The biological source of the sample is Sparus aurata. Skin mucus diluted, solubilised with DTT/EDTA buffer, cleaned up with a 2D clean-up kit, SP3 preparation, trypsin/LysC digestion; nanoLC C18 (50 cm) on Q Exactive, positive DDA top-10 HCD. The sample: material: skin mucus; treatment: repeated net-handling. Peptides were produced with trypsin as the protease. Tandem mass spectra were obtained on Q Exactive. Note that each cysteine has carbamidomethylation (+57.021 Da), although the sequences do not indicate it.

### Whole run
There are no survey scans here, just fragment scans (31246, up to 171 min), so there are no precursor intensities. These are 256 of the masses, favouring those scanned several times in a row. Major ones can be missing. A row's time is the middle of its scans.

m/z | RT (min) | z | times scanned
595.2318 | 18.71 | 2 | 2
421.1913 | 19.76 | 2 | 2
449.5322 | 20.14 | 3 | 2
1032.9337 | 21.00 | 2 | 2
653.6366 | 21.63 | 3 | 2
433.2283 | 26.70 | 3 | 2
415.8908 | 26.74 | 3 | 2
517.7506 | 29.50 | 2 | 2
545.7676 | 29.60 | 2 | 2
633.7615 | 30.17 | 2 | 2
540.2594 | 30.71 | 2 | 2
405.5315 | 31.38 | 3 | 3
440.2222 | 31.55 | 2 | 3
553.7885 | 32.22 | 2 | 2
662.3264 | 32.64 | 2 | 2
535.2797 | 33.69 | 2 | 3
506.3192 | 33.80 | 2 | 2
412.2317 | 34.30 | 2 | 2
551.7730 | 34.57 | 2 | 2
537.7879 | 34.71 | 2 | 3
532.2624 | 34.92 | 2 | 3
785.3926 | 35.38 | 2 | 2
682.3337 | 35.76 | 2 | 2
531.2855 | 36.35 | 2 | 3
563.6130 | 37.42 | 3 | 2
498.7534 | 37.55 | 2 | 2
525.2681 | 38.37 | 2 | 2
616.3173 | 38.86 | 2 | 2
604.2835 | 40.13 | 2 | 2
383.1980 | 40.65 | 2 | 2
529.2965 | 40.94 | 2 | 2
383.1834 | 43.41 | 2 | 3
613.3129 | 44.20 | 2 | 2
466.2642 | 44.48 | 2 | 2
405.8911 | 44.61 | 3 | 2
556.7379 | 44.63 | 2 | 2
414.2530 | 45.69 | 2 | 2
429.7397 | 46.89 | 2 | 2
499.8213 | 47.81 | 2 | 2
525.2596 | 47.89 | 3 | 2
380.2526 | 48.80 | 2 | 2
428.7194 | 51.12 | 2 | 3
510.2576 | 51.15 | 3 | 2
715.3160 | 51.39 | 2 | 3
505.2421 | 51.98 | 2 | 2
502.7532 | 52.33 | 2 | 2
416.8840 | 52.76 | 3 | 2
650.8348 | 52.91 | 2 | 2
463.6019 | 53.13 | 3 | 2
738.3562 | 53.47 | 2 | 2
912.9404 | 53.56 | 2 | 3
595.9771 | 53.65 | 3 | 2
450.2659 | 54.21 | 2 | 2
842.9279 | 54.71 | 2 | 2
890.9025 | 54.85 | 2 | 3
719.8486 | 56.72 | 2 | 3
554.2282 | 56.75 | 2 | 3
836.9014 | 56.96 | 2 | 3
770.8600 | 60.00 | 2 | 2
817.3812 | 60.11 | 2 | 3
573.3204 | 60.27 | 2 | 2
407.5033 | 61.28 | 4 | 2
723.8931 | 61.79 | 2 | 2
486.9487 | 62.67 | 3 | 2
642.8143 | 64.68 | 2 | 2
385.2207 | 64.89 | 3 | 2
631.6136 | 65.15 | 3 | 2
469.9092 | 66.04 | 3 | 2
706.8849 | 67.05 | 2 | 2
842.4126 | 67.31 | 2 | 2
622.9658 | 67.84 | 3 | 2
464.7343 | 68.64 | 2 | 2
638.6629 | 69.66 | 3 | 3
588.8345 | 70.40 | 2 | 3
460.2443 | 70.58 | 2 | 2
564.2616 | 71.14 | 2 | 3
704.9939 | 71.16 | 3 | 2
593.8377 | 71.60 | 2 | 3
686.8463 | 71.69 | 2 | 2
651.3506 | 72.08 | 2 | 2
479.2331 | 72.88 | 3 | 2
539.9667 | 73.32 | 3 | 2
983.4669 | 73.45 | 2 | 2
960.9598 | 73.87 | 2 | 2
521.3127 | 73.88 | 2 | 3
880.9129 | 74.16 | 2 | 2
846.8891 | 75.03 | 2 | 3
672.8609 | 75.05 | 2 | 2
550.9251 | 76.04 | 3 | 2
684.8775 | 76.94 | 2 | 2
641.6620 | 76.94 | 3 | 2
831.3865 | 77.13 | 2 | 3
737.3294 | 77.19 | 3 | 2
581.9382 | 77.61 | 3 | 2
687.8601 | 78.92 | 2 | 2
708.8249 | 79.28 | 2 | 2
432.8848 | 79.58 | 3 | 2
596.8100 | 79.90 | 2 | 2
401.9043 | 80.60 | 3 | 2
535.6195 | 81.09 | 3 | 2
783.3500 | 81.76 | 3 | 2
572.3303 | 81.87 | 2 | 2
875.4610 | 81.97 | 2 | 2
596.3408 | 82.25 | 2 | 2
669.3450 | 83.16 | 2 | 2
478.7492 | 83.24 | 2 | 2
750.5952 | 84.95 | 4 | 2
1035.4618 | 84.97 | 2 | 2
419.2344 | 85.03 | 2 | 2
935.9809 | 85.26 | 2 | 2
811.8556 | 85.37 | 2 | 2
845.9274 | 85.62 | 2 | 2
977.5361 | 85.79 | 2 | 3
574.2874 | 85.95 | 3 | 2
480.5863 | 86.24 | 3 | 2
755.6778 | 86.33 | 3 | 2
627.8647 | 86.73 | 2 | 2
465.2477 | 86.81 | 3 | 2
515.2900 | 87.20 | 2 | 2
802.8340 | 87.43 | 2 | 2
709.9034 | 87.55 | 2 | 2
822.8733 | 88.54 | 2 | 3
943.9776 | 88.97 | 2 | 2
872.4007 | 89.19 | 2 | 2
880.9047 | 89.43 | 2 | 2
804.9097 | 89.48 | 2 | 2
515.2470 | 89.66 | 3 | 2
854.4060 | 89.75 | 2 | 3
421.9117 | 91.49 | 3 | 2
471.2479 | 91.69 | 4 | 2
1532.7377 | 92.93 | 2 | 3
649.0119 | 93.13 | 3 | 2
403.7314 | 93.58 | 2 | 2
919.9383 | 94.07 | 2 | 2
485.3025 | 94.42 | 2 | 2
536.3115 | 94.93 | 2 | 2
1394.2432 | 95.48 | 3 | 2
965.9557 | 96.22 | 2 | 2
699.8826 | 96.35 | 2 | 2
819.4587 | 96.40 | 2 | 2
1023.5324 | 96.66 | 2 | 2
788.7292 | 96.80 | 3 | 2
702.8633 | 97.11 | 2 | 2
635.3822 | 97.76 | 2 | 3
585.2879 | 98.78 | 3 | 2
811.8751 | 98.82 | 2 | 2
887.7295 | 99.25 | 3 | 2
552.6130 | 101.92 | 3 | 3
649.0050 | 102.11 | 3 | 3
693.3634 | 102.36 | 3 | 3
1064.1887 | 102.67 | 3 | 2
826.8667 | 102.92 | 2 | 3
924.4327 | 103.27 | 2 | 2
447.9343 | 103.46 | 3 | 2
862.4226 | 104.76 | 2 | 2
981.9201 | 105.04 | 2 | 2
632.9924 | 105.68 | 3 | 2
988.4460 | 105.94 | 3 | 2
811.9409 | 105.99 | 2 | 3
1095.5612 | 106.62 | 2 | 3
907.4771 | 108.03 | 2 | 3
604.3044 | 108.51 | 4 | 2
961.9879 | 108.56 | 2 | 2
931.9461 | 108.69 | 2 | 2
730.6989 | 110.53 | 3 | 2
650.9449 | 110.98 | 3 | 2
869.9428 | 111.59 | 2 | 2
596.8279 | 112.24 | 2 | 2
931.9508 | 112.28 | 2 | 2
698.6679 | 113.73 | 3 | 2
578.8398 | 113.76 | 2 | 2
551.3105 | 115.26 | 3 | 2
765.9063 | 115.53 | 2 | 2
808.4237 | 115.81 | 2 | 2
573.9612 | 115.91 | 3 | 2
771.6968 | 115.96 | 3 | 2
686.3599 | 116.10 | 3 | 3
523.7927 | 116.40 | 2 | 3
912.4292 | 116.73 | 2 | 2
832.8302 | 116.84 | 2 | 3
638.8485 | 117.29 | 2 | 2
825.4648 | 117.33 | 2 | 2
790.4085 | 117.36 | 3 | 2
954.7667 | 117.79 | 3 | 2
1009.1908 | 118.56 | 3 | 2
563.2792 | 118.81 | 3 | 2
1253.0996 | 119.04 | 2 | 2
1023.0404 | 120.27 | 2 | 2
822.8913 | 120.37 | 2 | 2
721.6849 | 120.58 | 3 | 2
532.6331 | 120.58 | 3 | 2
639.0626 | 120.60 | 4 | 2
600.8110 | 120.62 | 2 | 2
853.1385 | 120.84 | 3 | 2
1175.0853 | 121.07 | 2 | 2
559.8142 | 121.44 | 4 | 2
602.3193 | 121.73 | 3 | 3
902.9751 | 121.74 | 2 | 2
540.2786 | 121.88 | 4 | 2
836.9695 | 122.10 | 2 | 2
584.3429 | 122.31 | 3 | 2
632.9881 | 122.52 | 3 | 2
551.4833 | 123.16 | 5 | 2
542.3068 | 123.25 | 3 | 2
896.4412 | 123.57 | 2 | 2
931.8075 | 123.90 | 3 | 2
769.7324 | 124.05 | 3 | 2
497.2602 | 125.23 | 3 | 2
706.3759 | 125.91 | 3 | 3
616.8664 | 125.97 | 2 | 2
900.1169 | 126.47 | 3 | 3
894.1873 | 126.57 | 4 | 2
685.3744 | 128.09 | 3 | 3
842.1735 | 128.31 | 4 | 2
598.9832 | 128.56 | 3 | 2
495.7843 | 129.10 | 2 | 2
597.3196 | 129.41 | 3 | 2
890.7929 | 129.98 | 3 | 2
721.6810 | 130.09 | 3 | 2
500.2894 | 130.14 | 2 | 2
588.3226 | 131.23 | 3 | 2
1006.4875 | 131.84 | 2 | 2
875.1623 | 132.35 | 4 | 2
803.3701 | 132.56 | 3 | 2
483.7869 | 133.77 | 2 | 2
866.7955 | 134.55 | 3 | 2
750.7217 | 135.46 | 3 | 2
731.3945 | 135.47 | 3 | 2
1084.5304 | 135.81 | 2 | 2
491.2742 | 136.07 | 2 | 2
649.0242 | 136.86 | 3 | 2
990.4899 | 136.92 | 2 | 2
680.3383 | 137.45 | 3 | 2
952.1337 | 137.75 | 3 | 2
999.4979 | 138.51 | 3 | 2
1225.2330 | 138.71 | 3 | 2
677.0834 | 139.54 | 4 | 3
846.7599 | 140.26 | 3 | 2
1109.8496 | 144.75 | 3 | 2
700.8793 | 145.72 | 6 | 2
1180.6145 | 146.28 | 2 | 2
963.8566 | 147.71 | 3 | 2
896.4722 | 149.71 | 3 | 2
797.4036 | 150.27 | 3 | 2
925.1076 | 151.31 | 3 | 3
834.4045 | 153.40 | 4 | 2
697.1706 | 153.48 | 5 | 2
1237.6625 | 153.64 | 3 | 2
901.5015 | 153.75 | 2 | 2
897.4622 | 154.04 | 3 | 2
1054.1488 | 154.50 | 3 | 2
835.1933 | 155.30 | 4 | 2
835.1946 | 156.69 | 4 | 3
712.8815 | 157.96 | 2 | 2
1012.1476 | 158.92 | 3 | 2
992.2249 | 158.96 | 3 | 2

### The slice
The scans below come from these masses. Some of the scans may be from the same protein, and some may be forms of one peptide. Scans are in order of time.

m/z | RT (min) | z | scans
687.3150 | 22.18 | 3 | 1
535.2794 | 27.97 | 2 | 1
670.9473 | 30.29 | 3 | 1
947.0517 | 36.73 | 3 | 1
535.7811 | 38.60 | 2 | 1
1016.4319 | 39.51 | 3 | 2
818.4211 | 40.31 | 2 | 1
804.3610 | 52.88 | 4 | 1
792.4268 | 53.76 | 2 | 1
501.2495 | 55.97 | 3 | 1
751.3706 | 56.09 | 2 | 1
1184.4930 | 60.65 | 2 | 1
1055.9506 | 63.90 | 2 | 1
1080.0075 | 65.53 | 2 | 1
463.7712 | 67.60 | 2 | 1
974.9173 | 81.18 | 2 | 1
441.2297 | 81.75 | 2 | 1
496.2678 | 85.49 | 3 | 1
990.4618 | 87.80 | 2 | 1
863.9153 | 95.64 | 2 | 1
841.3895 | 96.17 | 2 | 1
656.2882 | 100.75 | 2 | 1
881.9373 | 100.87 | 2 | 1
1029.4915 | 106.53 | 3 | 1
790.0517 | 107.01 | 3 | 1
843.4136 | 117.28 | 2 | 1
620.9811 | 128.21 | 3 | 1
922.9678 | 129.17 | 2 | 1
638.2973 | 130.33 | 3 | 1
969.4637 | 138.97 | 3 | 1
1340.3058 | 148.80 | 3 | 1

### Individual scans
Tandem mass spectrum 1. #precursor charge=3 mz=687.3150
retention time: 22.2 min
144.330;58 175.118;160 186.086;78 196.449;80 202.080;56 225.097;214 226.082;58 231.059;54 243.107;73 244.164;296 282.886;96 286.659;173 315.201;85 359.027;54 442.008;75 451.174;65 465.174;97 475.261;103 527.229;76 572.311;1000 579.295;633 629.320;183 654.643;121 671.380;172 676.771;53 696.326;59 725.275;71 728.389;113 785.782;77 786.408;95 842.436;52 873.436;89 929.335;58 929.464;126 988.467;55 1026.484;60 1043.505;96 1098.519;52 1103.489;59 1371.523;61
Fragment ions: 175.118: y1 +R | 475.261: y4 +TAQ | 572.311: y5 +P | 286.659: y5(2+) | 671.380: y6 +V | 786.408: y7 +D | 873.436: y8 +S | 988.467: y9 +D | 1103.489: y10 +D | 243.107: b2 +QN | 225.097: b2-18 | 226.082: b2-17 | 696.326: b6-17 | 527.229: b9-18(2+) | 1371.523: b12-17 | 231.059: internal-DD
Peptide matches: {"QNVKQDNEDDSDVPTAQR selected as M+1": 0.90, "QNVKQDN(deam)EDDSDVPTAQR": 0.05}
The 1 Da shift has two readings: isotope or deamidation.
Protein: C-Jun-amino-terminal kinase-interacting protein 4 (SPAG9, A0A671VZD7)

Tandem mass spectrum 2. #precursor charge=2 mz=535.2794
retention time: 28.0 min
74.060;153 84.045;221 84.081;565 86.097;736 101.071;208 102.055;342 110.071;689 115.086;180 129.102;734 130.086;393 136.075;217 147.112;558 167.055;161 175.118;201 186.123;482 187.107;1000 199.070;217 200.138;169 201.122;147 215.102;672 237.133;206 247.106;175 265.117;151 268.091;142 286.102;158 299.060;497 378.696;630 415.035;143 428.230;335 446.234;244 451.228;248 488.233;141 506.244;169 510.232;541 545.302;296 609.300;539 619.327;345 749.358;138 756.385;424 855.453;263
Fragment ions: 147.112: y1 +K | 506.244: y4 +ETE | 619.327: y5 +I | 756.385: y6 +H | 378.696: y6(2+) | 855.453: y7 +V | 428.230: y7(2+) | 215.102: b2 +DV | 451.228: b4 +VH | 129.102: y1-18 | 130.086: y1-17 | 488.233: y4-18 | 187.107: a2 | 237.133: internal-VH | 74.060: Imm-T | 84.045: Imm-E-18 | 84.081: Imm-K-17 | 86.097: Imm-L/I | 102.055: Imm-E | 110.071: Imm-H
Peptide matches: {"DVVHIETEK": 0.99}
Protein: Protein disulfide-isomerase A5 (PDIA5, A0A671XHK1)

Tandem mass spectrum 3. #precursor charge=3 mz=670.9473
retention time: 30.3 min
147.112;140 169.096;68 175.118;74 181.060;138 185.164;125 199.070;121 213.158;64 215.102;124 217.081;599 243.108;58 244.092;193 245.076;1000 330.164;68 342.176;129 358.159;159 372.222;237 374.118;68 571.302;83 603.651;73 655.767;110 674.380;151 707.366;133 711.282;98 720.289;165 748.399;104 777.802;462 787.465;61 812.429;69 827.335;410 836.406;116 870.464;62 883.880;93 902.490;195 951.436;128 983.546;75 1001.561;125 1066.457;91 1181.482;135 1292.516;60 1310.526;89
Fragment ions: 147.112: y1 +K | 707.366: y6 | 836.406: y7 +E | 951.436: y8 +D | 1066.457: y9 +D | 1181.482: y10 +D | 1310.526: y11 +E | 655.767: y11(2+) | 720.289: y12(2+) +E | 777.802: y13(2+) +D | 827.335: y14(2+) +V | 883.880: y15(2+) +I | 245.076: b2 +DE | 358.159: b3 +I | 1292.516: y11-18 | 711.282: y12-18(2+) | 217.081: a2 | 330.164: a3 | 185.164: internal-IV-28 | 213.158: internal-IV | 215.102: internal-VD | 374.118: internal-DEE
Peptide matches: {"DEIVDEEDDDESTRTDK": 0.99}
Protein: Endoplasmin (HSP90B1, A0A671XH81)

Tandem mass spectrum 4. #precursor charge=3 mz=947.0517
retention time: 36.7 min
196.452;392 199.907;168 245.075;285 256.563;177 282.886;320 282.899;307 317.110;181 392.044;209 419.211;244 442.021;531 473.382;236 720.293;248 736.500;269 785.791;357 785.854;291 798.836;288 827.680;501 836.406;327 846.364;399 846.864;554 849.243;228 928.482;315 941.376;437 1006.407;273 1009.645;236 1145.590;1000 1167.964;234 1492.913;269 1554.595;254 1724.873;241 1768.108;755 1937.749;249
Fragment ions: 836.406: y7 | 720.293: y12(2+) | 1554.595: y13 +D | 245.075: b2 +ED | 941.376: prec-17(3+)
Peptide matches: {"EDDPEDKDEIVDEEDDDESTRTDK": 0.60}
Protein: Endoplasmin (HSP90B1, A0A671XH81), if the peptide is right

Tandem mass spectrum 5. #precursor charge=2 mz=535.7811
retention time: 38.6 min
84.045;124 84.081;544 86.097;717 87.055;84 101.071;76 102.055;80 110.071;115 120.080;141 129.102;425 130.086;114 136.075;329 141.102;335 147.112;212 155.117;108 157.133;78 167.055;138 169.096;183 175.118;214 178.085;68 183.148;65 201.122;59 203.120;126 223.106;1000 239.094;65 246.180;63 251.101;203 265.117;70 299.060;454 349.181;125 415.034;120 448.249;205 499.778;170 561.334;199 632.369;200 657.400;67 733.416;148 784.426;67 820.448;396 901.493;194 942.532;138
Fragment ions: 175.118: y1 +R | 349.181: y3 +SS | 448.249: y4 +V | 561.334: y5 +L | 632.369: y6 +A | 733.416: y7 +T | 820.448: y8 +S | 251.101: b2 +SY | 223.106: a2 | 86.097: Imm-L/I | 136.075: Imm-Y
Peptide matches: {"SYSTALVSSR": 0.90}
Protein: SNW domain-containing protein 1 (SNW1, A0A671VJZ4)

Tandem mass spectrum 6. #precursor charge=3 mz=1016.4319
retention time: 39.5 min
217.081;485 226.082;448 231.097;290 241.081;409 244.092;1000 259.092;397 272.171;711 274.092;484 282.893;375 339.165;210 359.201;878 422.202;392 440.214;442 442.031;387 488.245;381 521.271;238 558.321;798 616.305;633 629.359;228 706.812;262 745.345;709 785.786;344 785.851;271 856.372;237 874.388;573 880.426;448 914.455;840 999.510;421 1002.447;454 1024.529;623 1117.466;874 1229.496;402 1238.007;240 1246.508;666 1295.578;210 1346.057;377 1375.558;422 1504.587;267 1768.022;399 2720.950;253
Fragment ions: 272.171: y2 +PR | 359.201: y3 +S | 488.245: y4 +E | 616.305: y5 +Q | 745.345: y6 +E | 874.388: y7 +E | 1002.447: y8 +Q | 1117.466: y9 +D | 1246.508: y10 +E | 1375.558: y11 +E | 1504.587: y12 +E | 1346.057: y23(2+) | 244.092: b2 +EN | 856.372: y7-18 | 1229.496: y10-17 | 226.082: b2-18 | 339.165: b3-18 | 440.214: b4-18 | 1295.578: b12-18 | 217.081: internal-ES | 231.097: internal-ET | 241.081: internal-EE-18 | 259.092: internal-EE
Peptide matches: {"ENLTVTSSHSQETEEEEDQEEQESPR": 0.99}
Protein: Neurabin-1 (ppp1r9ala, A0A671YJA8)

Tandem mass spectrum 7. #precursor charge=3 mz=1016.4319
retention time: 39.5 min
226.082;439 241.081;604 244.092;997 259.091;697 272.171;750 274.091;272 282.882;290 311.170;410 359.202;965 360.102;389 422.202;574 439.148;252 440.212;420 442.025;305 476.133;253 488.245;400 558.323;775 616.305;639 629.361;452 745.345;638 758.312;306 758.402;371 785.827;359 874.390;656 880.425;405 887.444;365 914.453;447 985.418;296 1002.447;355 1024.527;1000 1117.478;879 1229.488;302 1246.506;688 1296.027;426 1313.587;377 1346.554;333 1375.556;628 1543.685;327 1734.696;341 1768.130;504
Same precursor as scan 6 and at about the same time. Recurring here: scan 6's y4, y5, y6, y7, y8, y9, y10 and y11.
Fragment ions: 272.171: y2 +PR | 359.202: y3 +S | 488.245: y4 +E | 616.305: y5 +Q | 745.345: y6 +E | 874.390: y7 +E | 1002.447: y8 +Q | 1117.478: y9 +D | 1246.506: y10 +E | 1375.556: y11 +E | 1734.696: y14 +TEE | 244.092: b2 +EN | 1313.587: b12 | 1543.685: b14 +TE | 985.418: y8-17 | 1229.488: y10-17 | 226.082: b2-18 | 440.212: b4-18 | 241.081: internal-EE-18 | 259.091: internal-EE
Peptide matches: {"ENLTVTSSHSQETEEEEDQEEQESPR": 0.99}
Protein: Neurabin-1 (ppp1r9ala, A0A671YJA8)

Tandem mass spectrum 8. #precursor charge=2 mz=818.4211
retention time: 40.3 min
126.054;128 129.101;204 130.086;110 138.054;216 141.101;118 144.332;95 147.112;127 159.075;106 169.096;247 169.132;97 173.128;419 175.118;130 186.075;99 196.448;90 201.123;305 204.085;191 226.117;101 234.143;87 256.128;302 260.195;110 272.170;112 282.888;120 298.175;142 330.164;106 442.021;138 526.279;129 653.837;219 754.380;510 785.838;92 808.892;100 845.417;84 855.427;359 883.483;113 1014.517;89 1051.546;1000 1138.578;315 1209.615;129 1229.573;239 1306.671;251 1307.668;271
Fragment ions: 175.118: y1 +R | 272.170: y2 +P | 754.380: y6 | 855.427: y7 +T | 1051.546: y9 +PV | 526.279: y9(2+) | 1138.578: y10 +S | 1209.615: y11 +A | 1306.671: y12 +P | 653.837: y12(2+) | 201.123: b2 +TV | 330.164: b3 +E | 173.128: a2 | 141.101: internal-PA-28 | 159.075: internal-AS | 169.096: internal-PA | 226.117: internal-QP | 256.128: internal-PAS | 298.175: internal-PVT | 1307.668: y12 13C
Peptide matches: {"TVEPASPVTPEQQPR": 0.99}
Protein: Trichohyalin-like (LOC115581325, A0A671U6P6)

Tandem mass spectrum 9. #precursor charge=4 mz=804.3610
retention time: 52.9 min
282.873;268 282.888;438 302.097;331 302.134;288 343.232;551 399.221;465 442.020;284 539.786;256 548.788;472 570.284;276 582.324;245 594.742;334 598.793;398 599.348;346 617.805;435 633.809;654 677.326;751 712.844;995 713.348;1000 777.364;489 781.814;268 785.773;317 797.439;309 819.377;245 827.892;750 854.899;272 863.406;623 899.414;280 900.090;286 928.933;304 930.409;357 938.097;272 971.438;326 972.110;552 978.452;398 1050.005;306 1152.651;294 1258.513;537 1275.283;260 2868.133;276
Fragment ions: 797.439: y6 | 399.221: y6(2+) | 633.809: y11(2+) | 677.326: y12(2+) +S | 712.844: y13(2+) +A | 777.364: y14(2+) +E | 827.892: y15(2+) +T | 863.406: y16(2+) +A | 978.452: y18(2+) +TE | 899.414: y25(3+) | 971.438: y27(3+) +TD | 302.097: b3 +DGE | 1258.513: b12 | 819.377: y15-17(2+) | 854.899: y16-17(2+) | 302.134: internal-EAT | 713.348: y13(2+) 13C
Peptide matches: {"DGETDSRPAEEATEATEASAGPEDHRESLR selected as M+1": 0.90}
Protein: C-Jun-amino-terminal kinase-interacting protein 4 (SPAG9, A0A671VZD7)

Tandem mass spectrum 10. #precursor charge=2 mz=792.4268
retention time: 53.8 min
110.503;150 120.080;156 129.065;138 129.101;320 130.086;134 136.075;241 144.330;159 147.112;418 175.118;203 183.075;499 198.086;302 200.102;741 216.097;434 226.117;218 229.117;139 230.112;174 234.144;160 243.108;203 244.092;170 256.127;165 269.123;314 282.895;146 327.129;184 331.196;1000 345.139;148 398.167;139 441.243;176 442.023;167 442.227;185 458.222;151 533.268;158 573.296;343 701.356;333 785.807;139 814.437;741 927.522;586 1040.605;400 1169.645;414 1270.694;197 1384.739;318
Fragment ions: 147.112: y1 +K | 234.144: y2 +S | 331.196: y3 +P | 573.296: y5 +NQ | 701.356: y6 +Q | 814.437: y7 +L | 927.522: y8 +L | 1040.605: y9 +L | 1169.645: y10 +E | 1270.694: y11 +T | 1384.739: y12 +N | 200.102: b2 +AQ | 129.101: y1-18 | 130.086: y1-17 | 441.243: y4-18 | 442.227: y4-17 | 183.075: b2-17 | 398.167: b4-17 | 198.086: internal-NT-18 | 216.097: internal-NT | 226.117: internal-QP | 243.108: internal-QN | 327.129: internal-NTE-18 | 345.139: internal-NTE | 458.222: internal-NTEL
Peptide matches: {"AQNTELLLQNQPSK": 0.99}
Protein: HEXIM P-TEFb complex subunit 1 (HEXIM1, A0A671W1X9)

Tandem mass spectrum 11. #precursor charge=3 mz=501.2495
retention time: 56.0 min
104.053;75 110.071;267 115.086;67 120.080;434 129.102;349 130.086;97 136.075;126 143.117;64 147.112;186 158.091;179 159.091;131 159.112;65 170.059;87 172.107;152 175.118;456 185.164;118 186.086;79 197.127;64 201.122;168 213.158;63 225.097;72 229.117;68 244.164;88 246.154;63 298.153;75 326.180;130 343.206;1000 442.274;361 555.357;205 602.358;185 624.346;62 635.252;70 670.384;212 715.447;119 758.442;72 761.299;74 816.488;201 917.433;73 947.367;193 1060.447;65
Fragment ions: 175.118: y1 +R | 246.154: y2 +A | 343.206: y3 +P | 172.107: y3(2+) | 442.274: y4 +V | 555.357: y5 +L | 670.384: y6 +D | 158.091: b2(2+) +WK | 761.299: b6 | 947.367: b8 +AD | 1060.447: b9 +L | 326.180: y3-17 | 298.153: b2-17 | 185.164: internal-LV-28 | 197.127: internal-VP | 201.122: internal-DL-28 | 213.158: internal-LV | 229.117: internal-DL | 159.091: Imm-W
Peptide matches: {"WKDSDEADLVPAR": 0.99}
Protein: Chromobox homolog 3a (HP1 gamma homolog, Drosophila) (CBX3, A0A671XZE5)

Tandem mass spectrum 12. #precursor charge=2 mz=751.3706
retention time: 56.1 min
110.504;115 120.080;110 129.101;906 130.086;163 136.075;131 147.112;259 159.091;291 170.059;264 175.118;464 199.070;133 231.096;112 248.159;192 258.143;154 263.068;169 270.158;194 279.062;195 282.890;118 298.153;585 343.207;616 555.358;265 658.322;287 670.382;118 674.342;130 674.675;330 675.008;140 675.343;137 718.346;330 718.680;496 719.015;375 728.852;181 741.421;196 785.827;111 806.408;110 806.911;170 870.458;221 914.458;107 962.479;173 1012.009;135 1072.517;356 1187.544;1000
The same neutral mass as scan 11, at another charge and at about the same time. Shared peaks include scan 11's y1, y3, y5 and y6.
Fragment ions: 175.118: y1 +R | 343.207: y3 +PA | 555.358: y5 +LV | 670.382: y6 +D | 741.421: y7 +A | 870.458: y8 +E | 1072.517: y10 +SD | 1187.544: y11 +D | 658.322: y12(2+) +K | 298.153: b2-17 | 159.091: Imm-W
Peptide matches: {"WKDSDEADLVPAR": 0.99}
Protein: Chromobox homolog 3a (HP1 gamma homolog, Drosophila) (CBX3, A0A671XZE5)

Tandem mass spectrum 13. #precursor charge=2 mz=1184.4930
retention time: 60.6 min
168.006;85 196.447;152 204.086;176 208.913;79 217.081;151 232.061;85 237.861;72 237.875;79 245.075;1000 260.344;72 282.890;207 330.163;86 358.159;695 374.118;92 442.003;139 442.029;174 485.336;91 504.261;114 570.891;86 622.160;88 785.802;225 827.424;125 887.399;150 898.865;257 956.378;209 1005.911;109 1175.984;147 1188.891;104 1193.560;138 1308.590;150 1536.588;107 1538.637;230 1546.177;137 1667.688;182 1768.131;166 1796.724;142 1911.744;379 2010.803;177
Fragment ions: 504.261: y4 | 1193.560: y10 | 1308.590: y11 +D | 1538.637: y13 +DD | 1667.688: y14 +E | 1796.724: y15 +E | 898.865: y15(2+) | 1911.744: y16 +D | 956.378: y16(2+) | 2010.803: y17 +V | 1005.911: y17(2+) | 245.075: b2 +DE | 358.159: b3 +I | 217.081: a2 | 330.163: a3 | 1175.984: prec-17(2+) | 374.118: internal-DEE
Peptide matches: {"DEIVDEEDDDESTRTDKDEL": 0.45, "DEIVDEEDDDESTRTDKDEI": 0.45}
The I/L forms fit the peaks equally well.
Protein: Endoplasmin (HSP90B1, A0A671XH81)

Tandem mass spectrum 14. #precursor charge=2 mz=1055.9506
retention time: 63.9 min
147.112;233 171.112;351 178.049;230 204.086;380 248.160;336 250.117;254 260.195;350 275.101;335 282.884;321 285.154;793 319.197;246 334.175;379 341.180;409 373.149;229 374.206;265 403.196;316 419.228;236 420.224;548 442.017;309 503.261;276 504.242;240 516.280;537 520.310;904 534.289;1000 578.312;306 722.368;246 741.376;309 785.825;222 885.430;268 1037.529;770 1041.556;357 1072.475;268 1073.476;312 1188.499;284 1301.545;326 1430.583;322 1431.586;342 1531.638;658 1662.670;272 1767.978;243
Fragment ions: 147.112: y1 +K | 248.160: y2 +T | 319.197: y3 +A | 578.312: y6 +STA | 741.376: y7 +Y | 1072.475: y10 +SED | 1301.545: y12 +ND | 1430.583: y13 +E | 1531.638: y14 +T | 1662.670: y15 +M | 171.112: b2 +LG | 285.154: b3 +N | 1073.476: y10 13C | 1431.586: y13 13C
Peptide matches: {"LGNYMTENDSEDYSTAATK selected as M+1": 0.99}
Protein: Neurabin-1 (ppp1r9ala, A0A671YJA8)

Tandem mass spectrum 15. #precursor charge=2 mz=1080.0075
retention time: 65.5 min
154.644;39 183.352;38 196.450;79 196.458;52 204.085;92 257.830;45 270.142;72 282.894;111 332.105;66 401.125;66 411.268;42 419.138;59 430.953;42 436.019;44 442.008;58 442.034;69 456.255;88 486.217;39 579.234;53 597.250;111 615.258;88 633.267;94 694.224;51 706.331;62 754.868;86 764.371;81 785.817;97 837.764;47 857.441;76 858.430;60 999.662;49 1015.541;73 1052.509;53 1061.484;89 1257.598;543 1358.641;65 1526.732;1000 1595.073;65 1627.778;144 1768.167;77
Fragment ions: 456.255: y4 | 857.441: y8 | 1257.598: y12 | 1358.641: y13 +T | 1526.732: y15 +PA | 1627.778: y16 +T | 332.105: b3 +TDD | 419.138: b4 +S | 633.267: b6 +LT | 754.868: y15-18(2+) | 401.125: b4-18 | 615.258: b6-18 | 270.142: internal-TPA
Peptide matches: {"TDDSLTPATPSSESNLSPSPR": 0.90}
Protein: Trichohyalin-like (LOC115581325, A0A671U6P6)

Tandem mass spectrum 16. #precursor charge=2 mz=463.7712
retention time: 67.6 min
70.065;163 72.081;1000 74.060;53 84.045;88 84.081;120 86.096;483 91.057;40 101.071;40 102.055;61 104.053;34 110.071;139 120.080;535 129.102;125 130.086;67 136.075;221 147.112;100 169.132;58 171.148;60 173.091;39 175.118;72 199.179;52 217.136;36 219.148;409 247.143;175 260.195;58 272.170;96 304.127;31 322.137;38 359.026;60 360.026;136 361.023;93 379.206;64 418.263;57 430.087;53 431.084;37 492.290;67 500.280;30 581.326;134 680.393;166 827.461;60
Fragment ions: 147.112: y1 +K | 260.195: y2 +L | 418.263: y4 +GT | 581.326: y5 +Y | 680.393: y6 +V | 827.461: y7 +F | 247.143: b2 +VF | 129.102: y1-18 | 130.086: y1-17 | 219.148: a2 | 304.127: internal-YGT-18 | 322.137: internal-YGT | 72.081: Imm-V | 74.060: Imm-T | 84.081: Imm-K-17 | 86.096: Imm-L/I | 120.080: Imm-F | 136.075: Imm-Y
Peptide matches: {"VFVYGTLK": 0.99}
Protein: Gamma-glutamylaminecyclotransferase (GGACT, A0A671XSA7)

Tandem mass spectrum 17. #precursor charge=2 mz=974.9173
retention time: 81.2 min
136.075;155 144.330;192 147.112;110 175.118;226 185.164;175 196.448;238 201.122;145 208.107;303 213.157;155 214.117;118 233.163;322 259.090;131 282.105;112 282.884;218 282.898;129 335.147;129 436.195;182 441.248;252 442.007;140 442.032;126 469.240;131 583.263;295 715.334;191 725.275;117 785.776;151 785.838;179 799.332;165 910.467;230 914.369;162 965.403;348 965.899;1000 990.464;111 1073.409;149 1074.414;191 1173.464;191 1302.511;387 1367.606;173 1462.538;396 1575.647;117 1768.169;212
Fragment ions: 175.118: y1 +R | 335.147: y2 +C | 436.195: y3 +T | 583.263: y4 +F | 799.332: y6 +TD | 1073.409: y8 +CN | 1302.511: y10 +TQ | 1462.538: y11 +C | 208.107: b2-18 | 469.240: b4-17 | 965.403: prec-18(2+) | 965.899: prec-17(2+) | 1074.414: y8 13C
Peptide matches: {"QPFICTQCNTDFTCR selected as M+1": 0.99}
Protein: a variant or close relative of GATA zinc finger domain containing 2Ab (GATAD2A, A0A671UCR2)

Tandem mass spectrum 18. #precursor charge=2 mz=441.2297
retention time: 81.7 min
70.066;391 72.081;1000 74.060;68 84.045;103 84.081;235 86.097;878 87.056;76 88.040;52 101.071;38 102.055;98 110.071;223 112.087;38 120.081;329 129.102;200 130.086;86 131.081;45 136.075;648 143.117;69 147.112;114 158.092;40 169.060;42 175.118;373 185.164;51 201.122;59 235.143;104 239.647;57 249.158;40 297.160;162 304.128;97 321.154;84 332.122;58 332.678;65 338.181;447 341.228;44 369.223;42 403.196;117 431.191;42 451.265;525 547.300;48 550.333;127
Fragment ions: 175.118: y1 +R | 338.181: y2 +Y | 451.265: y3 +I | 550.333: y4 +V | 169.060: b2 +(pyro)-QG | 332.122: b3 +Y | 431.191: b4 +V | 158.092: y1-17 | 321.154: y2-17 | 84.045: a1 | 304.128: a3 | 403.196: a4 | 72.081: Imm-V | 86.097: Imm-L/I | 101.071: Imm-Q | 112.087: Imm-R-17 | 136.075: Imm-Y
Peptide matches: {"(pyro)-QGYVIYR": 0.99}
Protein: Ribosomal protein L15 (RPL15, A0A671W7R3)

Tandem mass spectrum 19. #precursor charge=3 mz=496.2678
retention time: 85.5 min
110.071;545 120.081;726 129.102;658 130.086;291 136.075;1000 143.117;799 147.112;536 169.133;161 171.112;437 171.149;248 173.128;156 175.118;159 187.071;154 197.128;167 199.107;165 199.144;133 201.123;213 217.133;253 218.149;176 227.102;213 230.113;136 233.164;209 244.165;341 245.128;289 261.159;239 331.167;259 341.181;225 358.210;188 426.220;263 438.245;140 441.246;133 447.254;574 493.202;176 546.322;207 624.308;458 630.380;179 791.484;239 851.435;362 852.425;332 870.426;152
Fragment ions: 147.112: y1 +K | 218.149: y2 +A | 447.254: y4 +TQ | 546.322: y5 +V | 187.071: b2 +EG | 870.426: b8 | 129.102: y1-18 | 130.086: y1-17 | 201.123: y2-17 | 438.245: b4-18 | 624.308: b6-18 | 852.425: b8-18
Peptide matches: {"EGLRGELDAVTQAK": 0.90}
Protein: C-Jun-amino-terminal kinase-interacting protein 4 (SPAG9, A0A671VZD7)

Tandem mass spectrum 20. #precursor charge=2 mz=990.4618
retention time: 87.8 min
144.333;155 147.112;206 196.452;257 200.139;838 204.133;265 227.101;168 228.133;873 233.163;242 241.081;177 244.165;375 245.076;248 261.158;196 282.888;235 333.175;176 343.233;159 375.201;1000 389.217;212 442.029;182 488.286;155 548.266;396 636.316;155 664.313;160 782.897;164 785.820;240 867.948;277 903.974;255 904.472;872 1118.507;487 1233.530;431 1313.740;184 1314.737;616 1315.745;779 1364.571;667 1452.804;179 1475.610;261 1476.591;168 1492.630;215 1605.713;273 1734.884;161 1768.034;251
Fragment ions: 147.112: y1 +K | 204.133: y2 +G | 333.175: y3 +E | 548.266: y5 +SQ | 1118.507: y10 | 1233.530: y11 +D | 1364.571: y12 +M | 1492.630: y13 +Q | 1605.713: y14 +L | 228.133: b2 +NI | 375.201: b3 +F | 488.286: b4 +L | 1475.610: y13-17 | 200.139: a2 | 233.163: internal-IF-28 | 261.158: internal-IF | 389.217: internal-FLQ
Peptide matches: {"NIFLQMDGQQQESQEGK": 0.99}
Protein: Neurabin-1 (ppp1r9ala, A0A671YJA8)

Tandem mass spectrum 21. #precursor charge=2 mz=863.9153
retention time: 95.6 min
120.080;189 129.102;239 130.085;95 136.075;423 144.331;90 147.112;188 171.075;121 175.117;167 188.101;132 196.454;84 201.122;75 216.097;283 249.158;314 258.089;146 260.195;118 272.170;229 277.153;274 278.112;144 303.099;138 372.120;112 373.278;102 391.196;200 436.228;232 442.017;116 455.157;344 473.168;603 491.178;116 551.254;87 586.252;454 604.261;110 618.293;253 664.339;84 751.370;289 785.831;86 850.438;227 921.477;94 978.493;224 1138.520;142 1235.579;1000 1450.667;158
Fragment ions: 175.117: y1 +R | 436.228: y3 +FN | 551.254: y4 +D | 664.339: y5 +I | 751.370: y6 +S | 850.438: y7 +V | 921.477: y8 +A | 978.493: y9 +G | 1138.520: y10 +C | 1235.579: y11 +P | 618.293: y11(2+) | 1450.667: y13 +NT | 277.153: b2 +IY | 391.196: b3 +N | 249.158: a2 | 188.101: internal-NT-28 | 201.122: internal-SI | 216.097: internal-NT | 258.089: internal-PC | 278.112: internal-YN | 120.080: Imm-F | 136.075: Imm-Y
Peptide matches: {"IYNTPCGAVSIDFNR": 0.99}
Protein: Si:ch211-244b2.4 (si:ch211-244b2.4, A0A671VPP2)

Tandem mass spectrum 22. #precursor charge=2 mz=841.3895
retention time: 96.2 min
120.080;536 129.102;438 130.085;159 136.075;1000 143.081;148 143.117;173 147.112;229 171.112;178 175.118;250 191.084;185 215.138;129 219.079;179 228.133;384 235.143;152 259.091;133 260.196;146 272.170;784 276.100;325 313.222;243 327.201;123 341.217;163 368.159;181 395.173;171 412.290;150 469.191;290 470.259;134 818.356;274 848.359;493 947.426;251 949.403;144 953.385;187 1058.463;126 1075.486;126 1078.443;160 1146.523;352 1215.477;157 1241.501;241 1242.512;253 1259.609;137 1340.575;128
Fragment ions: 147.112: y1 +K | 848.359: y7 | 947.426: y8 +V | 1075.486: y9 +Q | 1146.523: y10 +A | 1259.609: y11 +L | 219.079: b2 +SM | 276.100: b3 +G | 129.102: y1-18 | 130.085: y1-17 | 1058.463: y9-17 | 191.084: a2 | 120.080: Imm-F
Peptide matches: {"SMGFLAQVGQEEEEK": 0.99}
Protein: Trichohyalin-like (LOC115581325, A0A671U6P6)

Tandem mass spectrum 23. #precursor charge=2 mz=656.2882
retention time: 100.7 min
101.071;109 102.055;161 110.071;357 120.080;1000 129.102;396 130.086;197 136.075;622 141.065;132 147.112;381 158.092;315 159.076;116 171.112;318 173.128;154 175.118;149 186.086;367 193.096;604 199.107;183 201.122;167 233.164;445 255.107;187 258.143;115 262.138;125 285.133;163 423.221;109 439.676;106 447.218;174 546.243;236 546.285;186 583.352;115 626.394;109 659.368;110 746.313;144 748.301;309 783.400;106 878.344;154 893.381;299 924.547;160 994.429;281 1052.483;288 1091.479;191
Fragment ions: 147.112: y1 +K | 423.221: y3 +FE | 746.313: y5 +CY | 893.381: y6 +F | 994.429: y7 +T | 1091.479: y8 +P | 546.243: y8(2+) | 129.102: y1-18 | 130.086: y1-17 | 258.143: y2-18 | 193.096: a2 | 171.112: internal-PT-28 | 199.107: internal-PT | 102.055: Imm-E | 120.080: Imm-F | 136.075: Imm-Y
Peptide matches: {"GYPTFCYFEK": 0.99}
Protein: Protein disulfide-isomerase A5 (PDIA5, A0A671XHK1)

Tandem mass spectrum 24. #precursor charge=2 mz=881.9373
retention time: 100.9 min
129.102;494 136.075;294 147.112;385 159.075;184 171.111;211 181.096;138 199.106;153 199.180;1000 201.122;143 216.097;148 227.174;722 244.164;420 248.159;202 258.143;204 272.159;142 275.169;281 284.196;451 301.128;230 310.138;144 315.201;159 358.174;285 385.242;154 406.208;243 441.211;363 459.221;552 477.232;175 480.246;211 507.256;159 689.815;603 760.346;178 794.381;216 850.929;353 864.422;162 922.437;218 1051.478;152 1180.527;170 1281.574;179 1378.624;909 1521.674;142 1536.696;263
Fragment ions: 147.112: y1 +K | 248.159: y2 +T | 480.246: y4 +TM | 794.381: y6 +WQ | 922.437: y7 +Q | 1051.478: y8 +E | 1180.527: y9 +E | 1281.574: y10 +T | 1378.624: y11 +P | 689.815: y11(2+) | 1536.696: y13 +GT | 227.174: b2 +LL | 284.196: b3 +G | 385.242: b4 +T | 129.102: y1-18 | 199.180: a2 | 159.075: internal-GT | 171.111: internal-LG | 181.096: internal-TP-18 | 199.106: internal-TP | 272.159: internal-LGT
Peptide matches: {"LLGTPTEEQWQTMTK": 0.99}
Protein: Cell division protein kinase 5 (CDK5, A0A671TW11)

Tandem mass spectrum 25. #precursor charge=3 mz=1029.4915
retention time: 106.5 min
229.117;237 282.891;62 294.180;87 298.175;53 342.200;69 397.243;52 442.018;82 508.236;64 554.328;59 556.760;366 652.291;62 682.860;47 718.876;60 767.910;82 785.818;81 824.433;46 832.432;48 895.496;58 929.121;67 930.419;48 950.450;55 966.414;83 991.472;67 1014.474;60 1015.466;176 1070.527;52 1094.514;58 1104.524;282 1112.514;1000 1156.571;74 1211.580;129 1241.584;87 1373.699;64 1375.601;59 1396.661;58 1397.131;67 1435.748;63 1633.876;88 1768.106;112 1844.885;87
Fragment ions: 294.180: y2 +FK | 1104.524: y9 | 1241.584: y10 +H | 930.419: b8 | 1375.601: b12 | 1844.885: b17 | 991.472: b18(2+) +H | 1396.661: b25(2+)
Peptide matches: {"SVDYPRDPTTNEITAAIHPQLQDNDFK selected as M+1": 0.60}
Protein: N-acyl-aromatic-L-amino acid amidohydrolase (LOC115583304, A0A671TVW0), if the peptide is right

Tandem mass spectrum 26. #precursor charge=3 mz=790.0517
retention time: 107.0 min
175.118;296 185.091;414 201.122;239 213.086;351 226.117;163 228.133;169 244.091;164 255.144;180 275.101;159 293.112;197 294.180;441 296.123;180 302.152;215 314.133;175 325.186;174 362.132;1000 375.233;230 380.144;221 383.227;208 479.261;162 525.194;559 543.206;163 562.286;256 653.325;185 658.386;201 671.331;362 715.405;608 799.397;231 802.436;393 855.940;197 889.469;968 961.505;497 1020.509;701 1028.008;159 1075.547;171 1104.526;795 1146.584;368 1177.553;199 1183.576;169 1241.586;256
Fragment ions: 294.180: y2 +FK | 1104.526: y9 | 1241.586: y10 +H | 799.397: y14(2+) | 855.940: y15(2+) +I | 1028.008: y18(2+) +TNE | 213.086: b2 +DP | 314.133: b3 +T | 296.123: b3-18 | 185.091: a2
Peptide matches: {"DPTTNEITAAIHPQLQDNDFK": 0.90}
Protein: N-acyl-aromatic-L-amino acid amidohydrolase (LOC115583304, A0A671TVW0)

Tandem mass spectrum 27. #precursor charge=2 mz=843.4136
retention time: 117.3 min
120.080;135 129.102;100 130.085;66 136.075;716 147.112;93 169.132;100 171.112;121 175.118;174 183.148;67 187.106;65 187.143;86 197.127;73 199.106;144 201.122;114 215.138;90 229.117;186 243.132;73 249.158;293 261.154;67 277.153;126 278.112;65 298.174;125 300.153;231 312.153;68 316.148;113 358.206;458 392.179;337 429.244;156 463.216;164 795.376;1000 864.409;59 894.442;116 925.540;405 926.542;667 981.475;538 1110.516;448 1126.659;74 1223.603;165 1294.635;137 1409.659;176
Fragment ions: 175.118: y1 +R | 795.376: y6 | 894.442: y7 +V | 981.475: y8 +S | 1110.516: y9 +E | 1223.603: y10 +L | 1294.635: y11 +A | 1409.659: y12 +D | 277.153: b2 +YL | 392.179: b3 +D | 463.216: b4 +A | 249.158: a2 | 169.132: internal-VP-28 | 187.106: internal-SV | 197.127: internal-VP | 201.122: internal-LD-28 | 215.138: internal-LE-28 | 229.117: internal-LD | 243.132: internal-LE | 300.153: internal-LDA | 316.148: internal-ESV | 136.075: Imm-Y
Peptide matches: {"YLDALESVPTMYQR": 0.99}
Protein: Gamma-glutamylaminecyclotransferase (GGACT, A0A671XSA7)
Probable co-eluting peptide: TPVLDFNNQLLAPGGK, charge 2, m/z 842.46; its peaks: 147.112: y1 | 199.106: b2 | 261.154: y3 | 298.174: b3 | 358.206: y4 | 429.244: y5

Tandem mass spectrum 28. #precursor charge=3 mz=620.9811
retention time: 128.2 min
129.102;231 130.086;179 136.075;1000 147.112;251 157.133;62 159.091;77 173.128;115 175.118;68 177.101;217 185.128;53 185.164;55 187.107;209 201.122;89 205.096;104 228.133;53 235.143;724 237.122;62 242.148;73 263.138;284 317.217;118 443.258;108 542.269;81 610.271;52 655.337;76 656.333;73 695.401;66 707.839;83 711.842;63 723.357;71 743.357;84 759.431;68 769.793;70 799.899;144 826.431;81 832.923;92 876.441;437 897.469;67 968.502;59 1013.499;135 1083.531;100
Fragment ions: 147.112: y1 +K | 317.217: y3 +GL | 876.441: y8 | 1013.499: y9 +H | 707.839: y13(2+) | 743.357: y14(2+) +A | 799.899: y15(2+) +L | 263.138: b2 +YV | 129.102: y1-18 | 130.086: y1-17 | 235.143: a2 | 157.133: internal-LA-28 | 185.128: internal-LA | 242.148: internal-LAG | 136.075: Imm-Y
Peptide matches: {"YVLAGMNVHPAEFDGLK": 0.90}
Protein: Protein disulfide-isomerase A5 (PDIA5, A0A671XHK1)
Probable co-eluting peptide: GFGFVTYSSVQEVDAAMSARPHK, charge 4, m/z 621.80; its peaks: 205.096: b2 | 826.431: y7 | 897.469: y8 | 968.502: y9 | 1083.531: y10

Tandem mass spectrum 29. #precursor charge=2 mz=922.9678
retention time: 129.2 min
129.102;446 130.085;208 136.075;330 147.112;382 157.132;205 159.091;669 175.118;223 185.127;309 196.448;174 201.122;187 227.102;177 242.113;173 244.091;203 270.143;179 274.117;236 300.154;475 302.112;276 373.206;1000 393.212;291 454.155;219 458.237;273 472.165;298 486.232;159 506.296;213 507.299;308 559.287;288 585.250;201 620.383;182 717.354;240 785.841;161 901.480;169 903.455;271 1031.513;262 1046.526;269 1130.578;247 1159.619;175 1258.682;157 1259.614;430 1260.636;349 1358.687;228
Fragment ions: 147.112: y1 +K | 373.206: y3 +PE | 559.287: y4 +W | 717.354: y6 +SA | 903.455: y8 +SV | 1031.513: y9 +Q | 1130.578: y10 +V | 1259.614: y11 +E | 1358.687: y12 +V | 185.127: b2 +LA | 300.154: b3 +D | 486.232: b4 +W | 129.102: y1-18 | 130.085: y1-17 | 157.132: a2 | 458.237: a4 | 227.102: internal-PE | 274.117: internal-DW-28 | 302.112: internal-DW | 159.091: Imm-W
Peptide matches: {"LADWVEVQSVSAWPEK selected as M+1": 0.90}
Protein: Cytosolic non-specific dipeptidase (CNDP2, A0A671W6L7)

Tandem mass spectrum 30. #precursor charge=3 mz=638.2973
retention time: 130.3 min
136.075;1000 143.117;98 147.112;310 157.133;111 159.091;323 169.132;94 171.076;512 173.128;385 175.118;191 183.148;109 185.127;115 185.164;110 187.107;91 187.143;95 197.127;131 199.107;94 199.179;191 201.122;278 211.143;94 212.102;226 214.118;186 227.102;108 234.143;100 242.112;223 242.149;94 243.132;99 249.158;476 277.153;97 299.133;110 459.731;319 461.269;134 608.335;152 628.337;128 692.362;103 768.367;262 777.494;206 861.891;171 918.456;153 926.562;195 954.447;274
Fragment ions: 147.112: y1 +K | 461.269: y4 +SQV | 608.335: y5 +F | 768.367: y6 +C | 954.447: y7 +W | 171.076: b2 +(ac)-AG | 242.149: a3 | 159.091: Imm-W
Peptide matches: {"(ac)-AGVAGGNDFQWCFSQVK": 0.90}
Protein: Serine/threonine-protein phosphatase 2A 55 kDa regulatory subunit B (PPP2R2D, A0A671UZI3)

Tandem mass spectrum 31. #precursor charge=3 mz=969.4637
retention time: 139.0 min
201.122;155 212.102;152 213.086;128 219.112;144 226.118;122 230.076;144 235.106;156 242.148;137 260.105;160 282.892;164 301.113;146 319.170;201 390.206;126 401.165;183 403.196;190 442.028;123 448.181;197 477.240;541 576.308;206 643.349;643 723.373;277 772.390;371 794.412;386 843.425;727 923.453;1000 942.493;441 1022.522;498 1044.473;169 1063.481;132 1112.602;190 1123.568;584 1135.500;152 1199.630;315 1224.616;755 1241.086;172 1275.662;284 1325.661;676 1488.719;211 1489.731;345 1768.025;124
Fragment ions: 319.170: y3 +SGR | 643.349: y6 +PNL | 772.390: y7 +E | 843.425: y8 +A | 942.493: y9 +V | 1112.602: y11 +GL | 1199.630: y12 +S | 235.106: b2 +SF | 403.196: b4-18 | 401.165: internal-PSTD
Peptide matches: {"SFSVIDDSNAASPSTDISGLVAEPNLSGR": 0.90}
Protein: Neurabin-1 (ppp1r9ala, A0A671YJA8)
Probable co-eluting peptide: FAGGDYTTTVEAFVSASGR, charge 2, m/z 968.46; its peaks: 219.112: b2 | 390.206: y4 | 448.181: b5 | 477.240: y5 | 576.308: y6 | 723.373: y7 | 794.412: y8 | 923.453: y9 | 1022.522: y10 | 1123.568: y11 | 1224.616: y12 | 1325.661: y13 | 1488.719: y14

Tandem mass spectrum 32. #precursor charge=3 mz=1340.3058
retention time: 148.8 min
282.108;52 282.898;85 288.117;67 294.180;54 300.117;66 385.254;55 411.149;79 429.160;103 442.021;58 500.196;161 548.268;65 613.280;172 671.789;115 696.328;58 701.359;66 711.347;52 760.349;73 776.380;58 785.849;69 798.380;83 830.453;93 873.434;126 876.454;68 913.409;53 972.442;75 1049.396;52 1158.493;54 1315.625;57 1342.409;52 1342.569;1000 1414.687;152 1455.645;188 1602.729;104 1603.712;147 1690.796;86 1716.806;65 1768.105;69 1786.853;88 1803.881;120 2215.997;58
Fragment ions: 294.180: y2 +FK | 711.347: y6 | 798.380: y7 +S | 913.409: y8 +D | 1158.493: y10 +NM | 1342.569: y12 +PS | 671.789: y12(2+) | 1455.645: y13 +L | 1602.729: y14 +F | 1786.853: y16 +AL | 873.434: b9 | 1315.625: b13 | 1414.687: b14 +V | 1690.796: b16 +FE | 1803.881: b17 +L | 701.359: b7-18 | 282.108: internal-PDS-18 | 288.117: internal-SEA | 300.117: internal-PDS | 429.160: internal-PDSE | 500.196: internal-PDSEA | 613.280: internal-PDSEAL
Peptide matches: {"ILGSNFSPGQNAEVFELPDSEALFLPSNMDSSQMAFK selected as M+1": 0.90}
Protein: Neurabin-1 (ppp1r9ala, A0A671YJA8)

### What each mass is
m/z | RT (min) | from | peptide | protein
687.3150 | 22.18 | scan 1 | QNVKQDNEDDSDVPTAQR selected as M+1 | SPAG9
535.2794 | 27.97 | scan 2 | DVVHIETEK | PDIA5
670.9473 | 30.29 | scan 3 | DEIVDEEDDDESTRTDK | HSP90B1
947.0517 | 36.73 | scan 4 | EDDPEDKDEIVDEEDDDESTRTDK (uncertain) | HSP90B1, if the peptide is right
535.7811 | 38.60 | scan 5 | SYSTALVSSR | SNW1
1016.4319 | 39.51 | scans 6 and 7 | ENLTVTSSHSQETEEEEDQEEQESPR | ppp1r9ala
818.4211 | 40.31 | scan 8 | TVEPASPVTPEQQPR | Trichohyalin-like (A0A671U6P6)
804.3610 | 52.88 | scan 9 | DGETDSRPAEEATEATEASAGPEDHRESLR selected as M+1 | SPAG9
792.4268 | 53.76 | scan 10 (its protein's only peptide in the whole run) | AQNTELLLQNQPSK | HEXIM1 (rests on one peptide)
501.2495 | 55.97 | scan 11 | WKDSDEADLVPAR | CBX3
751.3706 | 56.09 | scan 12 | WKDSDEADLVPAR | CBX3
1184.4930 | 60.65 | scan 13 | DEIVDEEDDDESTRTDKDEL (I or L uncertain) | HSP90B1
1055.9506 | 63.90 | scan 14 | LGNYMTENDSEDYSTAATK selected as M+1 | ppp1r9ala
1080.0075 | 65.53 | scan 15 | TDDSLTPATPSSESNLSPSPR | Trichohyalin-like (A0A671U6P6)
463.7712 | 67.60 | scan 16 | VFVYGTLK | GGACT
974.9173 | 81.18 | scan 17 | QPFICTQCNTDFTCR selected as M+1 | a variant or close relative of GATAD2A
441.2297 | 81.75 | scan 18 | (pyro)-QGYVIYR | RPL15
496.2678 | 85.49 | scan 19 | EGLRGELDAVTQAK | SPAG9
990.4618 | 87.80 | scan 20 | NIFLQMDGQQQESQEGK | ppp1r9ala
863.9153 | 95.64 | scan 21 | IYNTPCGAVSIDFNR | si:ch211-244b2.4
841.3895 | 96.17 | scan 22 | SMGFLAQVGQEEEEK | Trichohyalin-like (A0A671U6P6)
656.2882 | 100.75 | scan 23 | GYPTFCYFEK | PDIA5
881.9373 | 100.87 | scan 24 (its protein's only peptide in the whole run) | LLGTPTEEQWQTMTK | CDK5 (rests on one peptide)
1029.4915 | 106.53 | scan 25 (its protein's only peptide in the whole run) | SVDYPRDPTTNEITAAIHPQLQDNDFK selected as M+1 (uncertain) | N-acyl-aromatic-L-amino acid amidohydrolase (A0A671TVW0), if the peptide is right (rests on one peptide)
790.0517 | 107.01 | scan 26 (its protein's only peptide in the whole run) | DPTTNEITAAIHPQLQDNDFK | N-acyl-aromatic-L-amino acid amidohydrolase (A0A671TVW0) (rests on one peptide)
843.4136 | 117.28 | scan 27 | YLDALESVPTMYQR | GGACT
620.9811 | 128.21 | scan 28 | YVLAGMNVHPAEFDGLK | PDIA5
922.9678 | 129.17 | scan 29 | LADWVEVQSVSAWPEK selected as M+1 | CNDP2
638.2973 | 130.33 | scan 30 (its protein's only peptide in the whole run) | (ac)-AGVAGGNDFQWCFSQVK | PPP2R2D (rests on one peptide)
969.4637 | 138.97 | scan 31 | SFSVIDDSNAASPSTDISGLVAEPNLSGR | ppp1r9ala
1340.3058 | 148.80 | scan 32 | ILGSNFSPGQNAEVFELPDSEALFLPSNMDSSQMAFK selected as M+1 | ppp1r9ala

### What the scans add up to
- Scans 1, 9 and 19: 3 peptides of C-Jun-amino-terminal kinase-interacting protein 4 (SPAG9, A0A671VZD7). These scans cover residues 499-512, 538-555 and 922-951 of its 1355 residues.
- Scans 2, 23 and 28: 3 peptides of Protein disulfide-isomerase A5 (PDIA5, A0A671XHK1). These scans cover residues 185-193, 236-252 and 259-268 of its 553 residues.
- Scans 3 and 13: 2 peptides of Endoplasmin (HSP90B1, A0A671XH81). These scans cover residues 788-807 of its 840 residues. Scan 4 may belong here too.
- Scans 6, 7, 14, 20, 31 and 32: 5 peptides of Neurabin-1 (ppp1r9ala, A0A671YJA8). These scans cover residues 71-87, 230-248, 813-849, 1061-1086 and 1306-1334 of its 1459 residues.
- Scans 8, 15 and 22: 3 peptides of Trichohyalin-like (LOC115581325, A0A671U6P6). These scans cover residues 219-233, 621-635 and 1551-1571 of its 1775 residues.
- Scans 16 and 27: 2 peptides of Gamma-glutamylaminecyclotransferase (GGACT, A0A671XSA7). These scans cover residues 64-71 and 137-150 of its 222 residues.